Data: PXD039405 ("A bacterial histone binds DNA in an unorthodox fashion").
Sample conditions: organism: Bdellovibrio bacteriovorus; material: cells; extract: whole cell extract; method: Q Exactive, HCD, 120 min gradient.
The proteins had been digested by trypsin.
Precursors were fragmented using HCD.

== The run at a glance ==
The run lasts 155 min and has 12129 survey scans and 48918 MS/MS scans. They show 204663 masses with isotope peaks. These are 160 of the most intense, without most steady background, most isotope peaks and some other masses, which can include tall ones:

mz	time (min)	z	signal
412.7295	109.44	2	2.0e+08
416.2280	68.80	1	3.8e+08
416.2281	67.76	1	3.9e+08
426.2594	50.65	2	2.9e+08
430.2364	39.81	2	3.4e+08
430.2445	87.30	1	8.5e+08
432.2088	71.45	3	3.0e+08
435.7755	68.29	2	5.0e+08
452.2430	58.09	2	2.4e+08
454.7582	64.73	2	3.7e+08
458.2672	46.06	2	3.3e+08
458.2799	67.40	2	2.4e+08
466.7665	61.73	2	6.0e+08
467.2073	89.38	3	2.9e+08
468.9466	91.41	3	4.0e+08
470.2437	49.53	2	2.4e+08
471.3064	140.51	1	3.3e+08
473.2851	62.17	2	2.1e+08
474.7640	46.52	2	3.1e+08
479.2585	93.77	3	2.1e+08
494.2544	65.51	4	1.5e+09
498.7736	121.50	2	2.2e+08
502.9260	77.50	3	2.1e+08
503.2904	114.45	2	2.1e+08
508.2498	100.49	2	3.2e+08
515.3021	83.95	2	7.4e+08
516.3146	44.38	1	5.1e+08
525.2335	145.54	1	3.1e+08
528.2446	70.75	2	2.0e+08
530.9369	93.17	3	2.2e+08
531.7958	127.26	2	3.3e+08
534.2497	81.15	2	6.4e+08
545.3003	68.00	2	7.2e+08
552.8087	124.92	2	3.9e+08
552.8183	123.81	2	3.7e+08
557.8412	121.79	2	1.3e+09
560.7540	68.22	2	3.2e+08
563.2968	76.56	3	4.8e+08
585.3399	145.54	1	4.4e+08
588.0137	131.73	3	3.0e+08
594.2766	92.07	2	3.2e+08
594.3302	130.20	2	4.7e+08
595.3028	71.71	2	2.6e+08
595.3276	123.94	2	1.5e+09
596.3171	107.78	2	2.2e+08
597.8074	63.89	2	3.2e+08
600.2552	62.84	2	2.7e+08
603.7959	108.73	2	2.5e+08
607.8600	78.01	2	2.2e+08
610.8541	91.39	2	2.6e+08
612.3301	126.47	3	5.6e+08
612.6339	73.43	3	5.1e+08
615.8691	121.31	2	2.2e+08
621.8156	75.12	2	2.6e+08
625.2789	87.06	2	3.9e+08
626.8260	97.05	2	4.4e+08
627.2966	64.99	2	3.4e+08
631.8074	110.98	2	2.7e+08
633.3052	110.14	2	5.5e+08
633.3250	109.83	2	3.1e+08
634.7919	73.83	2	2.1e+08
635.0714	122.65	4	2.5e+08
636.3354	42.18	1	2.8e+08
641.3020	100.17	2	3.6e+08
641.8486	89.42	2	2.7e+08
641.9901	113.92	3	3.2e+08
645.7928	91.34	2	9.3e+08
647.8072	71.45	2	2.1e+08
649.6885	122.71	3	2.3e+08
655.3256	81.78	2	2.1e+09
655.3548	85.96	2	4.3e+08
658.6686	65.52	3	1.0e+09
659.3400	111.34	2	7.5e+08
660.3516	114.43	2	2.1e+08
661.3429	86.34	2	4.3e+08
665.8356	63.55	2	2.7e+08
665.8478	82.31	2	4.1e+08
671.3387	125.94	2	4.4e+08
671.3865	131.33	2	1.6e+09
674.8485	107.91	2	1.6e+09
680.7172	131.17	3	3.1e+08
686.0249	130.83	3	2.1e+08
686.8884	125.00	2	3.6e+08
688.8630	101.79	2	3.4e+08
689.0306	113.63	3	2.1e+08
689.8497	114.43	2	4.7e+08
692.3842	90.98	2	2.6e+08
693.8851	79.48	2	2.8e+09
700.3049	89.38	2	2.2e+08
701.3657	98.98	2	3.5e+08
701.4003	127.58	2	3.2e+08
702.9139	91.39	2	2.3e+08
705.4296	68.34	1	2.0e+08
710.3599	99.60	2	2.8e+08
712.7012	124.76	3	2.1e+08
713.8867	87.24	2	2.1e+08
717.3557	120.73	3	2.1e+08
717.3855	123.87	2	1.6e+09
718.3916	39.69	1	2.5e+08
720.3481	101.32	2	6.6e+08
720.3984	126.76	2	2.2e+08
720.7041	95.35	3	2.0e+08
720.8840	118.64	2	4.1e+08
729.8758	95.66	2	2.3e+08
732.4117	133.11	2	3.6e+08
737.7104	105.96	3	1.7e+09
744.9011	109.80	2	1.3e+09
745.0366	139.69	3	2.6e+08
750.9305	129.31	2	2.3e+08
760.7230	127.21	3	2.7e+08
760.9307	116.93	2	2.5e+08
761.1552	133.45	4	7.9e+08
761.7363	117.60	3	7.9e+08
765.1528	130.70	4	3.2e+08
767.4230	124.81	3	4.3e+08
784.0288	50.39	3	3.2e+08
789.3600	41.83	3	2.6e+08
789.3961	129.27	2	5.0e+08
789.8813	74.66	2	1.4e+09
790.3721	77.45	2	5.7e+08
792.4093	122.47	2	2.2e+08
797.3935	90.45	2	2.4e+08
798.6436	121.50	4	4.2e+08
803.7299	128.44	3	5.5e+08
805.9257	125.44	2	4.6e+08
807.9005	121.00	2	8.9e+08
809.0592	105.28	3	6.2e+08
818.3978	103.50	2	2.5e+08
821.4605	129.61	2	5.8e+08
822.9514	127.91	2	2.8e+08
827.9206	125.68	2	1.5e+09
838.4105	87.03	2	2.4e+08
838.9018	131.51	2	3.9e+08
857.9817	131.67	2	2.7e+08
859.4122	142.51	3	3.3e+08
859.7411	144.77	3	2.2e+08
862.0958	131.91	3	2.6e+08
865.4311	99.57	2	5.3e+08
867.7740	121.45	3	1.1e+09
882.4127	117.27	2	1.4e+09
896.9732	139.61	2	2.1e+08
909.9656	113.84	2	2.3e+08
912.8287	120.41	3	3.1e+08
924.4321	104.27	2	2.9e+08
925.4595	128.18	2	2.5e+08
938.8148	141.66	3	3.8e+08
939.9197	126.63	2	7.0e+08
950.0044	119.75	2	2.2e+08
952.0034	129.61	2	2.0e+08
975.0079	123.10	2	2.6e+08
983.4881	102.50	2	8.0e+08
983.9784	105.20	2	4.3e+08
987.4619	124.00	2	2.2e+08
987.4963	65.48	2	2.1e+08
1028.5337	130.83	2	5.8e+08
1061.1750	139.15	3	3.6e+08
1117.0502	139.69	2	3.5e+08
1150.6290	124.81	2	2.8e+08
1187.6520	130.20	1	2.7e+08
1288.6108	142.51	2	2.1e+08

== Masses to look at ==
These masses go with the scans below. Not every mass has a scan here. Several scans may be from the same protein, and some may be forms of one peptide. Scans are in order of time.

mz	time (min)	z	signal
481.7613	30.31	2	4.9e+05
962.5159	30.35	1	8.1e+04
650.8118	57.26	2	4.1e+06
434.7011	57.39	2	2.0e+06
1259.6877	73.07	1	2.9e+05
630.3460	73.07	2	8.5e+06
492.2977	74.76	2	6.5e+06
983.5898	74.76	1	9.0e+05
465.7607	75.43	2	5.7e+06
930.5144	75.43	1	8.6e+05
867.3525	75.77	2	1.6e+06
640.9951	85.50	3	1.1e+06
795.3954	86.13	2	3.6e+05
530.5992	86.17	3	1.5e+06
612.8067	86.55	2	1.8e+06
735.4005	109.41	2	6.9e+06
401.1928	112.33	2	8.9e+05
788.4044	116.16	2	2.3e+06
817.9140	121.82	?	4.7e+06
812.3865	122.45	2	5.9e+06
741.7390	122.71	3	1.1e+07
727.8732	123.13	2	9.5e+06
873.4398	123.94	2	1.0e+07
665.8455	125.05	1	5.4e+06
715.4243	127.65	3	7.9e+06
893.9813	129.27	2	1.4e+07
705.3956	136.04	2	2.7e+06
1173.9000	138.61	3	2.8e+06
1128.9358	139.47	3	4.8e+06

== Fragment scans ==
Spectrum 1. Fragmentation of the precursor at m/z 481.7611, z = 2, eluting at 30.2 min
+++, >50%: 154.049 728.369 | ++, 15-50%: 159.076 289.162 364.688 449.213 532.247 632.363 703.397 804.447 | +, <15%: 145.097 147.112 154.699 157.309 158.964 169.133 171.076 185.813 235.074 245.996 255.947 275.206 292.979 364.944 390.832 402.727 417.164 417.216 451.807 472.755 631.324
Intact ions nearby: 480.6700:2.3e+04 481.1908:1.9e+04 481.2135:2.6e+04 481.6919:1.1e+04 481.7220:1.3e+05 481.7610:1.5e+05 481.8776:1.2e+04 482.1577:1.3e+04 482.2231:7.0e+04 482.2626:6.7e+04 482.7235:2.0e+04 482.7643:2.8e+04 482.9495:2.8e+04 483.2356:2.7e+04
Plausible peptides:
  SATADEIKK, 99%
Ions assigned: y1 = 147.112, y2 = 275.206, y5 = 632.363, y6 = 703.397, y7 = 804.447, y7^2 = 402.727, b2 = 159.076, precursor-H2O^2 = 472.755, internal TADE = 417.164

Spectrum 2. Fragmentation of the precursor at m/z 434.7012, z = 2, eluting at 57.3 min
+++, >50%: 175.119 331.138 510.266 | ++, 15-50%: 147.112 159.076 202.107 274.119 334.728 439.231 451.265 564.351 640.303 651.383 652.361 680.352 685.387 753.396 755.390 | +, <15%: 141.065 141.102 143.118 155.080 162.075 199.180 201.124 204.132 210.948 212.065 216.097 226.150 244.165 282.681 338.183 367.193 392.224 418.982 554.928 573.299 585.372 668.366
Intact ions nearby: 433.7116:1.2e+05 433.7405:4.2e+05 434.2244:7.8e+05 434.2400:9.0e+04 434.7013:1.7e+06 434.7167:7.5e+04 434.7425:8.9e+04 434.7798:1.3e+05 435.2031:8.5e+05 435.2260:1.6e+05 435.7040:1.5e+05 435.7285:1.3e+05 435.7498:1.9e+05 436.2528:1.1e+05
Plausible peptides: no reliable match

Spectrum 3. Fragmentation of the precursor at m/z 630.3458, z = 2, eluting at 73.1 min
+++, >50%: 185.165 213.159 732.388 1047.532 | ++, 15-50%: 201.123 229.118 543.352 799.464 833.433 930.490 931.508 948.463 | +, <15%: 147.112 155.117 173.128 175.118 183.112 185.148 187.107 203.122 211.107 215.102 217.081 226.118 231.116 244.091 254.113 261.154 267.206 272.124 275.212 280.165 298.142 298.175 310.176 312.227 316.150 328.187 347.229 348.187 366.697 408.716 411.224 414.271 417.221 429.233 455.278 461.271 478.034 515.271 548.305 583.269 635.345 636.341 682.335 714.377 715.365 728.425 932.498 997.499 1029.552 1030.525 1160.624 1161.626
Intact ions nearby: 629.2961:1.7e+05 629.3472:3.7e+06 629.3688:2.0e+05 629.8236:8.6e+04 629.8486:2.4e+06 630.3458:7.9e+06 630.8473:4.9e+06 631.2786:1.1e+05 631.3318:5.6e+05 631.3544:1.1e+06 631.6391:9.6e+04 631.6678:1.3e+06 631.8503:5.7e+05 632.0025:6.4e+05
Plausible peptides:
  VLVDTPSSLSNK, 99%
Ions assigned: y1 = 147.112, y2 = 261.154, y3 = 348.187, y4 = 461.271, y5 = 548.305, y7 = 732.388, y7^2 = 366.697, y8 = 833.433, y8^2 = 417.221, y9 = 948.463, y10 = 1047.532, y11 = 1160.624, b2 = 213.159, b3 = 312.227, y7-H2O = 714.377, y7-NH3 = 715.365, a2 = 185.165, internal SL-CO = 173.128, internal SL-H2O = 183.112, internal VD-CO = 187.107, internal SL = 201.123, internal VD = 215.102, internal DT = 217.081, internal PSS-H2O = 254.113, internal PSS = 272.124, internal VDT-H2O = 298.142, internal VDT = 316.150, internal LVD = 328.187, internal LVDT = 429.233, y11 13C = 1161.626

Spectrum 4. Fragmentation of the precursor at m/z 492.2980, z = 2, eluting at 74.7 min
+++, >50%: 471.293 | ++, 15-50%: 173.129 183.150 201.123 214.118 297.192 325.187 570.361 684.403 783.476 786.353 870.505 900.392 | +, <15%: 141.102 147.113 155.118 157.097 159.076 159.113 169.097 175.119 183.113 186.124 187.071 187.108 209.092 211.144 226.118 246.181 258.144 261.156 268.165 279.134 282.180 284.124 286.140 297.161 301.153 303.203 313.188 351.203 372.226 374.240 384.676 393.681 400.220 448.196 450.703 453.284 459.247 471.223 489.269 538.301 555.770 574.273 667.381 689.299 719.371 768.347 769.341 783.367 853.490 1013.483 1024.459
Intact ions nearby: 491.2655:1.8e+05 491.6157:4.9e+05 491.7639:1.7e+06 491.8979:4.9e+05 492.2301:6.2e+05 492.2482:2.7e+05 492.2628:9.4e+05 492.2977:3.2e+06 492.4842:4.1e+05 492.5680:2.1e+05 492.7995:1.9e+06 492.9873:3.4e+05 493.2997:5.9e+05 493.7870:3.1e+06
Plausible peptides:
  LSVNVPAGVK, 99%
Ions assigned: y1 = 147.113, y2 = 246.181, y3 = 303.203, y4 = 374.240, y5 = 471.293, y6 = 570.361, y7 = 684.403, y8 = 783.476, y9 = 870.505, b2 = 201.123, y7-NH3 = 667.381, b2-H2O = 183.113, b3-H2O = 282.180, a2 = 173.129, internal PA-CO = 141.102, internal GV = 157.097, internal SV-CO = 159.113, internal PA = 169.097, internal VN-CO = 186.124, internal SV = 187.108, internal VN = 214.118, internal PAG = 226.118, internal VPA = 268.165, internal SVN = 301.153, internal VNV = 313.188, internal VPAG = 325.187, internal SVNV = 400.220

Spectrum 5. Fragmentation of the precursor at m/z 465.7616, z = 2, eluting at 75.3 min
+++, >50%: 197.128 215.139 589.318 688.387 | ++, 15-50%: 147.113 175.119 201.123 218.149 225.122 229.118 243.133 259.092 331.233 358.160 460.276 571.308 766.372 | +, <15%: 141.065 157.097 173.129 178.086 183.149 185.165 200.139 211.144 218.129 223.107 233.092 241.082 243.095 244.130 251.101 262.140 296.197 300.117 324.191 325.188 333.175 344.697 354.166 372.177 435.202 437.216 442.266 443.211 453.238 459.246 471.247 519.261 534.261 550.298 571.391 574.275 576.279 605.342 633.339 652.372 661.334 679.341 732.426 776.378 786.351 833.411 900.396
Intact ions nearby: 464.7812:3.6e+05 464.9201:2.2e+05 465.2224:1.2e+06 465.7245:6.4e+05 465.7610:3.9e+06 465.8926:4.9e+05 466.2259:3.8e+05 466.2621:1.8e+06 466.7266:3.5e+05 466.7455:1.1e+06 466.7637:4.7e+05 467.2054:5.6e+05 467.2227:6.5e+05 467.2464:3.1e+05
Plausible peptides:
  ELVEELAK, 99%
Ions assigned: y1 = 147.113, y2 = 218.149, y3 = 331.233, y4 = 460.276, y5 = 589.318, y6 = 688.387, y6^2 = 344.697, b2 = 243.133, b4 = 471.247, y2-H2O = 200.139, y2-NH3 = 201.123, y4-H2O = 442.266, y5-H2O = 571.308, b2-H2O = 225.122, b3-H2O = 324.191, b4-H2O = 453.238, a2 = 215.139, internal VE = 229.118, internal EE-H2O = 241.082, internal EE = 259.092, internal EEL-H2O = 354.166, internal VEE = 358.160, internal EEL = 372.177, internal EELA = 443.211
Likely also present: YSELFDR (2+, m/z 465.22): y1 = 175.119, b2 = 251.101, y3 = 437.216, y4 = 550.298, y5 = 679.341, y6 = 766.372

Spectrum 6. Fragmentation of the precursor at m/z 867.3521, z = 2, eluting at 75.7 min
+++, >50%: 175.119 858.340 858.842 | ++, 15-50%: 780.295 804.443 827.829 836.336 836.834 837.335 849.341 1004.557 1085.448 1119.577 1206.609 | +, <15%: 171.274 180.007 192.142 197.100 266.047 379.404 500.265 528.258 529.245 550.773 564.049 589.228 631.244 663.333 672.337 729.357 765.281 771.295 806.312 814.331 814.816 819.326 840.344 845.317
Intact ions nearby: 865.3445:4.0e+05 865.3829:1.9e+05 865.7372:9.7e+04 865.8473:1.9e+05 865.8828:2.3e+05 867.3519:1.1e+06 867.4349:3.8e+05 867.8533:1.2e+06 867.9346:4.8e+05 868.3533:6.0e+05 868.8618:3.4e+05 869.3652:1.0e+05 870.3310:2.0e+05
Plausible peptides: no peptide assigned

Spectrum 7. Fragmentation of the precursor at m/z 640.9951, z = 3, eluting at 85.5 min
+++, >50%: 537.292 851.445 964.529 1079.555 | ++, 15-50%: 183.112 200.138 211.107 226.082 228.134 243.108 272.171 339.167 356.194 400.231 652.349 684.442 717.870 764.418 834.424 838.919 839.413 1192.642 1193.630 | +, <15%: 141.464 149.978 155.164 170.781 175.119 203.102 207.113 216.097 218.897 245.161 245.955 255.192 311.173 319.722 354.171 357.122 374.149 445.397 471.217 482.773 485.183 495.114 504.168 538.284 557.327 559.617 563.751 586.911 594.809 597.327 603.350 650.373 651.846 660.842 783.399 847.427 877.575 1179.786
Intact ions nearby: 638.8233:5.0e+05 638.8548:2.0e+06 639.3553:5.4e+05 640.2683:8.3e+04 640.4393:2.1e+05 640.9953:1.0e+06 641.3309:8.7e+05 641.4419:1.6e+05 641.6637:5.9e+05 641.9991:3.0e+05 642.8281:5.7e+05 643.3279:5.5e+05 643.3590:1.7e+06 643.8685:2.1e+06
Plausible peptides:
  LNQMNQLDLSNLHQRP, 99%
Ions assigned: y2 = 272.171, y3 = 400.231, y4 = 537.292, y5 = 650.373, y6 = 764.418, y7 = 851.445, y8 = 964.529, y8^2 = 482.773, y9 = 1079.555, y10 = 1192.642, y11^2 = 660.842, y12^2 = 717.870, y13^2 = 783.399, y14^2 = 847.427, b2 = 228.134, b3 = 356.194, y7-NH3 = 834.424, y11-H2O^2 = 651.846, y11-NH3^2 = 652.349, y14-NH3^2 = 838.919, b2-NH3 = 211.107, b3-NH3 = 339.167, a2 = 200.138, internal NQ = 243.108, internal NQM = 374.149, internal NQLD = 471.217

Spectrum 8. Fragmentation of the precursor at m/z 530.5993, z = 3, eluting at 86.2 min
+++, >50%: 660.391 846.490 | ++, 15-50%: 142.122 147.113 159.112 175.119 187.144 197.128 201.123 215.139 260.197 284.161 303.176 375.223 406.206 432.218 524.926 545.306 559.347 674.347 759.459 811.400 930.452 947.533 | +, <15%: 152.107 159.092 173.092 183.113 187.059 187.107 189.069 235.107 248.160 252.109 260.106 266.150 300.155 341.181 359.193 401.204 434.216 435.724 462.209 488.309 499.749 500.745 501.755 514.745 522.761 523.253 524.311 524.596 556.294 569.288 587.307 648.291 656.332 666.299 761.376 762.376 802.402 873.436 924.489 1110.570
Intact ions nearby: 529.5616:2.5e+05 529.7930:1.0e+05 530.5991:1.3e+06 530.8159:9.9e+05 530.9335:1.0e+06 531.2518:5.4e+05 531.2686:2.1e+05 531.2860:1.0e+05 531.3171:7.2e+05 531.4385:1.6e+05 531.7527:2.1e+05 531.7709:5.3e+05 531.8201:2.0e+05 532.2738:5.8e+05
Plausible peptides:
  EVNHWLHELEAGR, 99%
Ions assigned: y1 = 175.119, y3 = 303.176, y4 = 432.218, y5 = 545.306, y6 = 674.347, y7 = 811.400, y7^2 = 406.206, y8 = 924.489, y9 = 1110.570, b5 = 666.299, b8^2 = 523.253, y6-H2O = 656.332, b4-H2O = 462.209, b5-H2O = 648.291, b6-H2O = 761.376, a2 = 201.123, precursor-H2O^3 = 524.596, precursor-NH3^3 = 524.926, immonium W = 159.092
Likely also present: LTSVTAIDLK (2+, m/z 530.82): y1 = 147.113, b2 = 215.139, y2 = 260.197, y3 = 375.223, y4 = 488.309, y5 = 559.347, y6 = 660.391, y7 = 759.459, y8 = 846.490, y9 = 947.533

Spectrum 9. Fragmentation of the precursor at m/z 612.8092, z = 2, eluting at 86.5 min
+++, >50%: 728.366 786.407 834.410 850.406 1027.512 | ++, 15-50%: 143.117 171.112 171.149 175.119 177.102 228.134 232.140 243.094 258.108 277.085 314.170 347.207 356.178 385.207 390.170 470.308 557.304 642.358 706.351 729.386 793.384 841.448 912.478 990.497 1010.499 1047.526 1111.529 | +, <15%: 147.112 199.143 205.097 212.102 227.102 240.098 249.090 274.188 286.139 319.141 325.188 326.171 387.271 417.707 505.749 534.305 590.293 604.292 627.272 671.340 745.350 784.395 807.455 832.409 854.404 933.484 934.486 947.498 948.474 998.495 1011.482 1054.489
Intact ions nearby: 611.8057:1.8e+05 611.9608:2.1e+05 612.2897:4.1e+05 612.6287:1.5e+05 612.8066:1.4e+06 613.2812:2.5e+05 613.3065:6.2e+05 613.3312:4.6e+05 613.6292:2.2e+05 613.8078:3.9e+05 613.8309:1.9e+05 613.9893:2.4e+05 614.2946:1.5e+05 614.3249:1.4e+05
Plausible peptides:
  LGGFGSGDM[Oxidation]LVR, 90%
Ions assigned: y1 = 175.119, y2 = 274.188, y3 = 387.271, y4 = 534.305, y6 = 706.351, y7 = 793.384, y8 = 850.406, y10 = 1054.489, y11 = 1111.529, b2 = 171.112, b3 = 228.134, y4-CH4SO = 470.308, y6-CH4SO = 642.358, y7-CH4SO = 729.386, y8-CH4SO = 786.407, y8-H2O = 832.409, y10-CH4SO = 990.497, y11-CH4SO = 1047.526, a2 = 143.117, precursor-NH3^2 = 604.292, internal GGFG = 319.141

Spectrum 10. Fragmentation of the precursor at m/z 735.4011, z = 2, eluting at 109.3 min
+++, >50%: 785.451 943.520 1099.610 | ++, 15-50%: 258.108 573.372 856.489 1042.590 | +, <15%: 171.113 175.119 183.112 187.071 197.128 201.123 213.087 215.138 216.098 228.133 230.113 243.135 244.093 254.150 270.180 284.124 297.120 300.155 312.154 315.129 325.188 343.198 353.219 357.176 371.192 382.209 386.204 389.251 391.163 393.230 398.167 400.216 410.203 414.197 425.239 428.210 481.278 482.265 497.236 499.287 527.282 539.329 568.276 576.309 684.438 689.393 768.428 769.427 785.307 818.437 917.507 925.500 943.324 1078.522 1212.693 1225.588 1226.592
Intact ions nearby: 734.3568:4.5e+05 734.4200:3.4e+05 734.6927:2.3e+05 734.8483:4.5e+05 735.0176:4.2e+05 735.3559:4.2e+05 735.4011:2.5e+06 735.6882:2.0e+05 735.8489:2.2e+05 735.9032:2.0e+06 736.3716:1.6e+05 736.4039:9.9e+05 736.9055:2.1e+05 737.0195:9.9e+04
Plausible peptides:
  AGELGVSAPDALTLR, 99%
Ions assigned: y1 = 175.119, y3 = 389.251, y5 = 573.372, y7 = 785.451, y7^2 = 393.230, y8 = 856.489, y9 = 943.520, y10 = 1042.590, y11 = 1099.610, y12 = 1212.693, b3 = 258.108, b4 = 371.192, b5 = 428.210, b6 = 527.282, y7-NH3 = 768.428, b5-H2O = 410.203, a3 = 230.113, a4 = 343.198, a5 = 400.216, a6 = 499.287, internal LG = 171.113, internal GE = 187.071, internal LT-H2O = 197.128, internal PD = 213.087, internal LT = 215.138, internal EL = 243.135, internal LGV = 270.180, internal APD = 284.124, internal GEL = 300.155, internal GELG = 357.176

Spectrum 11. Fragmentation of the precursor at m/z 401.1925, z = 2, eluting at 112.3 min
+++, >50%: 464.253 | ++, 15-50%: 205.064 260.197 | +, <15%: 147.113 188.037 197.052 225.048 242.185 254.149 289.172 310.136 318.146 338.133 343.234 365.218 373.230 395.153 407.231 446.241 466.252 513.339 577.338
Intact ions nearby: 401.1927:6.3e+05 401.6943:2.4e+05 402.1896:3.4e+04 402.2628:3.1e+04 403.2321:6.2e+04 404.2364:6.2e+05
Plausible peptides:
  SYSGPYK, 80%
Ions assigned: y1 = 147.113, y3 = 407.231, y4 = 464.253, b3 = 338.133, b4 = 395.153, y4-H2O = 446.241, a3 = 310.136, internal GPY = 318.146

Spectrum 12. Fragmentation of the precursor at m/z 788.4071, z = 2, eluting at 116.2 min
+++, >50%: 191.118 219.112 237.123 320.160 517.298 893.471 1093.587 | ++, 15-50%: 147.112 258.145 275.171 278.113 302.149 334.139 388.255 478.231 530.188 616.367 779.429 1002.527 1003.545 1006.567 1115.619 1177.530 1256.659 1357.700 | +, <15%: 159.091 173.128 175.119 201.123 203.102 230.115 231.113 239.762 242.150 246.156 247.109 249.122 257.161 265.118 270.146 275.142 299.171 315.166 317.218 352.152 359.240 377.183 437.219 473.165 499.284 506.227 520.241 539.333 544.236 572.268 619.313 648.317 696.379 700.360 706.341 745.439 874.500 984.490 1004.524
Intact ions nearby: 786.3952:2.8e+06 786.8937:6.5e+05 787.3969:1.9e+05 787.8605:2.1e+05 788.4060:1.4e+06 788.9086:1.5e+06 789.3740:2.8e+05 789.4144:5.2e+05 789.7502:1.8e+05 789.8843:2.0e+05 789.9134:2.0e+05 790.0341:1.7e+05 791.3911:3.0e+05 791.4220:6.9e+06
Plausible peptides:
  AFTYSLNYVELQK, 99%
Ions assigned: y1 = 147.112, y2 = 275.171, y3 = 388.255, y4 = 517.298, y5 = 616.367, y6 = 779.429, y7 = 893.471, y9 = 1093.587, y10 = 1256.659, y11 = 1357.700, b2 = 219.112, b3 = 320.160, y2-H2O = 257.161, y2-NH3 = 258.145, y4-H2O = 499.284, b3-H2O = 302.149, a2 = 191.118, internal SL-CO = 173.128, internal SL = 201.123, internal FT-H2O = 231.113, internal TY-CO = 237.123, internal LQ = 242.150, internal TY-H2O = 247.109, internal FT = 249.122, internal TY = 265.118, internal NY = 278.113, internal SLN = 315.166, internal TYS-H2O = 334.139, internal TYS = 352.152, internal NYV = 377.183, internal YSLN = 478.231, internal NYVE = 506.227

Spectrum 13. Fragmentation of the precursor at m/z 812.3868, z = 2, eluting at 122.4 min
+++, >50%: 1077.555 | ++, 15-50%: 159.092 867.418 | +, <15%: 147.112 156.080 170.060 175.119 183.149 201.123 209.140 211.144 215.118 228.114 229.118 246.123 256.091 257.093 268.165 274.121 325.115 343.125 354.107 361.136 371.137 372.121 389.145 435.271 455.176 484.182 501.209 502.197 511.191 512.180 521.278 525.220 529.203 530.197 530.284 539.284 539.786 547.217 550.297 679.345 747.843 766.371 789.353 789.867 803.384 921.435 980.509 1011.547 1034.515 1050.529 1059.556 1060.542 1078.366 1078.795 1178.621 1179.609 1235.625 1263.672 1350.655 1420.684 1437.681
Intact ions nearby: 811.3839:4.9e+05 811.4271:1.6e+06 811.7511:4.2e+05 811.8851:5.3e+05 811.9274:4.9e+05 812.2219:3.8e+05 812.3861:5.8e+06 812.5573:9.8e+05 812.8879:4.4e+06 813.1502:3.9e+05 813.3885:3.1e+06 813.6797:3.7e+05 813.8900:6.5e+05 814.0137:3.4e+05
Plausible peptides:
  WSDGTPLTSEDFLR, 99%
Ions assigned: y1 = 175.119, y3 = 435.271, y4 = 550.297, y5 = 679.345, y6 = 766.371, y7 = 867.418, y8 = 980.509, y9 = 1077.555, y9^2 = 539.284, y10 = 1178.621, y11 = 1235.625, y12 = 1350.655, y13 = 1437.681, b2 = 274.121, b3 = 389.145, b5 = 547.217, y9-H2O = 1059.556, y9-NH3 = 1060.542, y9-H2O^2 = 530.284, y13-NH3 = 1420.684, b3-H2O = 371.137, b5-H2O = 529.203, a2 = 246.123, precursor-H2O^2 = 803.384, internal PL-CO = 183.149, internal PL = 211.144, internal SDGT = 361.136, immonium W = 159.092, y9^2 13C = 539.786

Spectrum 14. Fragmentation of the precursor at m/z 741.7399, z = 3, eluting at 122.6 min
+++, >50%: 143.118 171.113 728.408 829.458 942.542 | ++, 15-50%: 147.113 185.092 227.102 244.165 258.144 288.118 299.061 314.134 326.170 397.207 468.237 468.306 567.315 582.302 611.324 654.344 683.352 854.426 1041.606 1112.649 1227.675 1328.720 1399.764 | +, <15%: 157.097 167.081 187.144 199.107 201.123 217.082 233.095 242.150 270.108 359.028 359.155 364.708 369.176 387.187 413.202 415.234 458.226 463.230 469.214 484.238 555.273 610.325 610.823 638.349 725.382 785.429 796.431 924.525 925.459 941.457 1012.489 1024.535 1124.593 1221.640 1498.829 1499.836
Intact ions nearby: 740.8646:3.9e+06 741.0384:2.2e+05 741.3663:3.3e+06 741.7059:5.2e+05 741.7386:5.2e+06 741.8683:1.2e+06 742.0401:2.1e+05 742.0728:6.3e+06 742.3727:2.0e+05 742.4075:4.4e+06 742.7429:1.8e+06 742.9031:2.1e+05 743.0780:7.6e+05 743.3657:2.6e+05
Plausible peptides:
  GISPEVAAVATDAVLTPYHAIK, 98%
Ions assigned: y1 = 147.113, y6 = 728.408, y6^2 = 364.708, y7 = 829.458, y7^2 = 415.234, y8 = 942.542, y9 = 1041.606, y10 = 1112.649, y11 = 1227.675, y12 = 1328.720, y13 = 1399.764, y14 = 1498.829, y15^2 = 785.429, b2 = 171.113, b3 = 258.144, b5 = 484.238, b7 = 654.344, b8 = 725.382, y8-H2O = 924.525, a2 = 143.118, internal SP-CO = 157.097, internal SP-H2O = 167.081, internal SP = 185.092, internal TP = 199.107, internal IS = 201.123, internal TD = 217.082, internal PE = 227.102, internal VAA = 242.150, internal ATD-H2O = 270.108, internal ATD = 288.118, internal SPE = 314.134, internal PEV = 326.170, internal ATDA = 359.155, internal VATD = 387.187, internal PEVA = 397.207, internal SPEV = 413.202, internal PEVAAV = 567.315, internal PYHAI = 582.302, y14 13C = 1499.836

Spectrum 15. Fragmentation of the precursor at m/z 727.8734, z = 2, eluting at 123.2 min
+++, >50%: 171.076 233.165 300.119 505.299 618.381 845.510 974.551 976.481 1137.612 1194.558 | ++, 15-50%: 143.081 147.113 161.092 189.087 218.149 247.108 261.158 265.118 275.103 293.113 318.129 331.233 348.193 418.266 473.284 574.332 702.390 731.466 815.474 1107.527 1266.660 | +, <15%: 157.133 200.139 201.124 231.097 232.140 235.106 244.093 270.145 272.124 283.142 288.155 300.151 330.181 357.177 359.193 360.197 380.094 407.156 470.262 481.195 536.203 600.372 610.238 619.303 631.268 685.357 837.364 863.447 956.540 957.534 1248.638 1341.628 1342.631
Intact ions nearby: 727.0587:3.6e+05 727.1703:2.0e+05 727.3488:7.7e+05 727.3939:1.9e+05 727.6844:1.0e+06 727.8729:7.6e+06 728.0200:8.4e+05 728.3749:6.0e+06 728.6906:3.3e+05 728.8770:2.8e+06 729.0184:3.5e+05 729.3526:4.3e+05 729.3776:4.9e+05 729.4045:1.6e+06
Plausible peptides:
  STEYENILSSLAK, 99%
Ions assigned: y1 = 147.113, y2 = 218.149, y3 = 331.233, y4 = 418.266, y5 = 505.299, y6 = 618.381, y7 = 731.466, y8 = 845.510, y9 = 974.551, y10 = 1137.612, y11 = 1266.660, b2 = 189.087, b3 = 318.129, b4 = 481.195, b5 = 610.238, b7 = 837.364, y2-H2O = 200.139, y2-NH3 = 201.124, y6-H2O = 600.372, y9-H2O = 956.540, y11-H2O = 1248.638, b2-H2O = 171.076, b3-H2O = 300.119, a2 = 161.092, internal TE = 231.097, internal EN = 244.093, internal EY-CO = 265.118, internal LSS-H2O = 270.145, internal EY-H2O = 275.103, internal LSS = 288.155, internal EY = 293.113, internal ENI = 357.177, internal SSLA = 359.193, internal YEN = 407.156, internal ENIL = 470.262

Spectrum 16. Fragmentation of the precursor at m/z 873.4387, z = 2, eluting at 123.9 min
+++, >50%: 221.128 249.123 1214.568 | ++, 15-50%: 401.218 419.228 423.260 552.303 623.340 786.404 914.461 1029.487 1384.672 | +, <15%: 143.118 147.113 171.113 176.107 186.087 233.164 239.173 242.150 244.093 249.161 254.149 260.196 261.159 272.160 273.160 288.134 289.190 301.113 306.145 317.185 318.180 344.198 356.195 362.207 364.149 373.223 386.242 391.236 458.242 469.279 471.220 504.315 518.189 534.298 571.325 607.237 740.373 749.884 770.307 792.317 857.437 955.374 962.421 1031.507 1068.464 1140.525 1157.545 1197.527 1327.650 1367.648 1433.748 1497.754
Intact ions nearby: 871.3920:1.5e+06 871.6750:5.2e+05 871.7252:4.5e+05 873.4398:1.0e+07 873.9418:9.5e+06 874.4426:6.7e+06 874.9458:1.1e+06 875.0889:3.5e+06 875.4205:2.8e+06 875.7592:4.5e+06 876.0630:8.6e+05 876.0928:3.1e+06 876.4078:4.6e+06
Plausible peptides:
  TFIGLGQDGAYAEYLK, 99%
Ions assigned: y1 = 147.113, y2 = 260.196, y3 = 423.260, y4 = 552.303, y5 = 623.340, y6 = 786.404, y7 = 857.437, y8 = 914.461, y9 = 1029.487, y10 = 1157.545, y11 = 1214.568, y12 = 1327.650, y13 = 1384.672, y14 = 1497.754, b2 = 249.123, b3 = 362.207, b4 = 419.228, y10-NH3 = 1140.525, y13-NH3 = 1367.648, y14-H2O^2 = 740.373, b3-H2O = 344.198, b4-H2O = 401.218, b6-H2O = 571.325, a2 = 221.128, a4 = 391.236, internal IG-CO = 143.118, internal IG = 171.113, internal GQ = 186.087, internal FI-CO = 233.164, internal QD = 244.093, internal FI = 261.159, internal GQD = 301.113, internal AYA = 306.145, internal FIG = 318.180, internal GLGQ = 356.195, internal YAE = 364.149

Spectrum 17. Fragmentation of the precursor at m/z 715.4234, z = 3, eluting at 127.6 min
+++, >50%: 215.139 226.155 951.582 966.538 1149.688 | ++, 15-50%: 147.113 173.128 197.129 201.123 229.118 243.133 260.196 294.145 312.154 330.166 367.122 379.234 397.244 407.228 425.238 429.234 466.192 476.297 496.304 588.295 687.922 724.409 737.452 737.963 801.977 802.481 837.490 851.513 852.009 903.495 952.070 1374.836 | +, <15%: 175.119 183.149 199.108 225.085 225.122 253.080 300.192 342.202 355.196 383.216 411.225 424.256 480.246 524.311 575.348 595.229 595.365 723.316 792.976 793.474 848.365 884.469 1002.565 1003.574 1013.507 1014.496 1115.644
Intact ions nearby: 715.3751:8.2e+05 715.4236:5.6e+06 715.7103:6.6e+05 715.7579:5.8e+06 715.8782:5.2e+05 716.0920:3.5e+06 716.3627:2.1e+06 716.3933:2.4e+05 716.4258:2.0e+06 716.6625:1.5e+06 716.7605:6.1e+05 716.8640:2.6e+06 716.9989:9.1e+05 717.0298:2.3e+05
Plausible peptides:
  ELSLVEVPKPTPGPLDVILK, 95%
Ions assigned: y1 = 147.113, y2 = 260.196, y9 = 951.582, y9^2 = 476.297, y11 = 1149.688, y11^2 = 575.348, y13 = 1374.836, y13^2 = 687.922, y14^2 = 737.452, y15^2 = 801.977, y16^2 = 851.513, b2 = 243.133, b3 = 330.166, y15-H2O^2 = 792.976, b2-H2O = 225.122, b3-H2O = 312.154, b4-H2O = 425.238, b5-H2O = 524.311, a2 = 215.139, internal LS-CO = 173.128, internal VP = 197.129, internal PT = 199.108, internal LS = 201.123, internal PK = 226.155, internal VE = 229.118, internal SLV = 300.192, internal LVE = 342.202, internal PKPT = 424.256, internal SLVE = 429.234, internal PGPLD = 480.246, y15-H2O^2 13C = 793.474, y15^2 13C = 802.481, y16^2 13C = 852.009

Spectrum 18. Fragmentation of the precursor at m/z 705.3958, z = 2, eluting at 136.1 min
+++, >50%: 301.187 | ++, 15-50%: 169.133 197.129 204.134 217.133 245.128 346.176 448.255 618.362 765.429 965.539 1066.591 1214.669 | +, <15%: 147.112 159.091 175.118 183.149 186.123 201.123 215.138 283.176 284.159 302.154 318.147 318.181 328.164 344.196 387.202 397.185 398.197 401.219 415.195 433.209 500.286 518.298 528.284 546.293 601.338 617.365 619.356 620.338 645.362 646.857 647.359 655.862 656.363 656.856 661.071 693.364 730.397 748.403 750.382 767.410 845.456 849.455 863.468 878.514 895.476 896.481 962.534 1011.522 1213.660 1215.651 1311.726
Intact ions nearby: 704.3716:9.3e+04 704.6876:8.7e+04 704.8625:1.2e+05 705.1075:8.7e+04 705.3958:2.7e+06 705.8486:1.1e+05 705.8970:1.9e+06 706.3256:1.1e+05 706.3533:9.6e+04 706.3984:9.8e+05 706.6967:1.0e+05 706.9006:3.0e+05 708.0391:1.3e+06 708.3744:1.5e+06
Plausible peptides:
  VPFTSIFGLFPGK, 50%
  VPFTSLFGLFPGK, 50%
Ions assigned (top candidate): y1 = 147.112, y2 = 204.134, y3 = 301.187, y4 = 448.255, y6 = 618.362, y7 = 765.429, y8 = 878.514, y9 = 965.539, y10 = 1066.591, y11 = 1213.660, y12^2 = 655.862, b2 = 197.129, b3 = 344.196, b6 = 645.362, b8 = 849.455, b9 = 962.534, y2-H2O = 186.123, y3-H2O = 283.176, y3-NH3 = 284.159, y6-NH3 = 601.338, y7-NH3 = 748.403, y12-H2O^2 = 646.857, a2 = 169.133, a6 = 617.365, internal SI = 201.123, internal PF-CO = 217.133, internal PF = 245.128, internal IFG = 318.181, internal PFT-H2O = 328.164, internal PFT = 346.176, internal PFTS = 433.209, internal PFTSI = 546.293, internal PFTSIF = 693.364, y12-H2O^2 13C = 647.359, y11 13C = 1214.669

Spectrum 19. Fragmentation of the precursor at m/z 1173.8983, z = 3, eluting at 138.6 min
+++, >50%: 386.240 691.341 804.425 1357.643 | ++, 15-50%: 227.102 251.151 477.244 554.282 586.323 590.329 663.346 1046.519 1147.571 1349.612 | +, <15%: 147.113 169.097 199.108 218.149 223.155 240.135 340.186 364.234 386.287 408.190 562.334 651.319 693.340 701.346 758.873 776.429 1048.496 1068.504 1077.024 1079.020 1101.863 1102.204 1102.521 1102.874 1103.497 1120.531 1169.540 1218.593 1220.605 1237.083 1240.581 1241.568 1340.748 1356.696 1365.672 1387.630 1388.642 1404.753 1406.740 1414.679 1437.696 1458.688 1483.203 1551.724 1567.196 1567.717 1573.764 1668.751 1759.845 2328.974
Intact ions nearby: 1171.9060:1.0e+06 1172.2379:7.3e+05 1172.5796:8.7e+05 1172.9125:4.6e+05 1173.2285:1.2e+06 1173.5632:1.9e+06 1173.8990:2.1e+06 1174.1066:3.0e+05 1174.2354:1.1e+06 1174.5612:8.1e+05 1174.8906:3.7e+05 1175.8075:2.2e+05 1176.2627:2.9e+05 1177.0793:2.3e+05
Plausible peptides: unknown

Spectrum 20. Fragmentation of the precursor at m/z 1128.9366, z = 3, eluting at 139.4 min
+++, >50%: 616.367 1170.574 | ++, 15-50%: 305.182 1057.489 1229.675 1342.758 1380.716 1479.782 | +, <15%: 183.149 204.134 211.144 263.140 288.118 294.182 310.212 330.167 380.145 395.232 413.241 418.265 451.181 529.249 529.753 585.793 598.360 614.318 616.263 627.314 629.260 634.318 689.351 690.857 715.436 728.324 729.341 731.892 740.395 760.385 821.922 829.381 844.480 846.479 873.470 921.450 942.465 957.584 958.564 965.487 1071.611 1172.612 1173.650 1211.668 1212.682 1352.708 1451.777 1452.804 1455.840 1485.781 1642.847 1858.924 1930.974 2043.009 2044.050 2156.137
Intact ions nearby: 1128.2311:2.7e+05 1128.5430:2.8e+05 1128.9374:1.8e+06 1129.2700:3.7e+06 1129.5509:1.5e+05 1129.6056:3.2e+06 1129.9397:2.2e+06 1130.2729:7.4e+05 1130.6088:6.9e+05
Plausible peptides:
  RNENDVTLDLPIVYTDAILGTNIEVPTLTGK, 99%
Ions assigned: y2 = 204.134, y3 = 305.182, y4 = 418.265, y6 = 616.367, y7 = 715.436, y8 = 844.480, y10 = 1071.611, y12 = 1229.675, y13 = 1342.758, y14 = 1455.840, b5 = 629.260, b6 = 728.324, b7 = 829.381, b8 = 942.465, b9 = 1057.489, b9^2 = 529.249, b10 = 1170.574, b10^2 = 585.793, b11^2 = 634.318, b12 = 1380.716, b12^2 = 690.857, b13 = 1479.782, b13^2 = 740.395, b14 = 1642.847, b14^2 = 821.922, b16 = 1858.924, b17^2 = 965.487, b19 = 2156.137, y6-H2O = 598.360, y12-H2O = 1211.668, b16-NH3^2 = 921.450, a13 = 1451.777, internal LP-CO = 183.149, internal LP = 211.144, internal VY = 263.140, internal TDA = 288.118, internal PIV = 310.212, internal TLD = 330.167, internal YTD = 380.145, internal DAIL = 413.241, internal YTDA = 451.181, internal PIVYTD = 689.351, b9^2 13C = 529.753

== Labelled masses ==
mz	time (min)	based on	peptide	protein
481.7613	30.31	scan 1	SATADEIKK	dnaJ
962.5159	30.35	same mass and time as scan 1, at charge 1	SATADEIKK	dnaJ
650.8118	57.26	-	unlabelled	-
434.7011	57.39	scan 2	unlabelled	-
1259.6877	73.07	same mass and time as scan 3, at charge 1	VLVDTPSSLSNK	dnaJ
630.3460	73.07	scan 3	VLVDTPSSLSNK	dnaJ
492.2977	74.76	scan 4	LSVNVPAGVK	dnaJ
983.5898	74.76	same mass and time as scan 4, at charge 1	LSVNVPAGVK	dnaJ
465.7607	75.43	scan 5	ELVEELAK	dnaJ
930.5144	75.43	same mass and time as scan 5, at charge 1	ELVEELAK	dnaJ
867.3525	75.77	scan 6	unlabelled	-
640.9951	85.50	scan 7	LNQMNQLDLSNLHQRP	oppA
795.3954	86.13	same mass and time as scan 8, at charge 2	EVNHWLHELEAGR	adh
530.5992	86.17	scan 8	EVNHWLHELEAGR	adh
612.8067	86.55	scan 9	LGGFGSGDM[Oxidation]LVR	dnaJ
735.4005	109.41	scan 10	AGELGVSAPDALTLR	oppA
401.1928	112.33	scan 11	SYSGPYK (uncertain)	a variant or close relative of oppA, if the peptide is right
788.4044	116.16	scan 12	AFTYSLNYVELQK	oppA
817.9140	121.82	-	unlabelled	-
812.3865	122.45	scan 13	WSDGTPLTSEDFLR	oppA
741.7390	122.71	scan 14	GISPEVAAVATDAVLTPYHAIK	adh
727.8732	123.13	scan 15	STEYENILSSLAK	oppA
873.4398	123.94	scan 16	TFIGLGQDGAYAEYLK	adh
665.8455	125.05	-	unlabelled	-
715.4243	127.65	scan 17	ELSLVEVPKPTPGPLDVILK	adh
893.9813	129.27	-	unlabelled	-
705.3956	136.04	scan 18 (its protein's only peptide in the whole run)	VPFTSIFGLFPGK (I or L uncertain)	Integral membrane protein (Q6MP01) (rests on one peptide)
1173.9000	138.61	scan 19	unlabelled	-
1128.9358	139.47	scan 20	RNENDVTLDLPIVYTDAILGTNIEVPTLTGK	dnaJ

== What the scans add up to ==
- Scans 1, 3, 4, 5, 9 and 20: 6 peptides of Chaperone protein DnaJ (dnaJ, Q6MGQ2). These scans cover residues 15-23, 179-188, 224-254, 279-302 and 305-312 of its 335 residues.
- Scans 7, 10, 12, 13 and 15: 5 peptides of ABC-type dipeptide/oligopeptide/nickel transport systems (oppA, Q6MLN5). These scans cover residues 89-102, 136-150, 278-290, 415-427 and 472-487 of its 487 residues. Scan 11 may belong here too.
- Scans 8, 14, 16 and 17: 4 peptides of Putative alcohol dehydrogenase I (adh, Q6MJG4). These scans cover residues 12-31, 110-125, 137-158 and 311-323 of its 332 residues.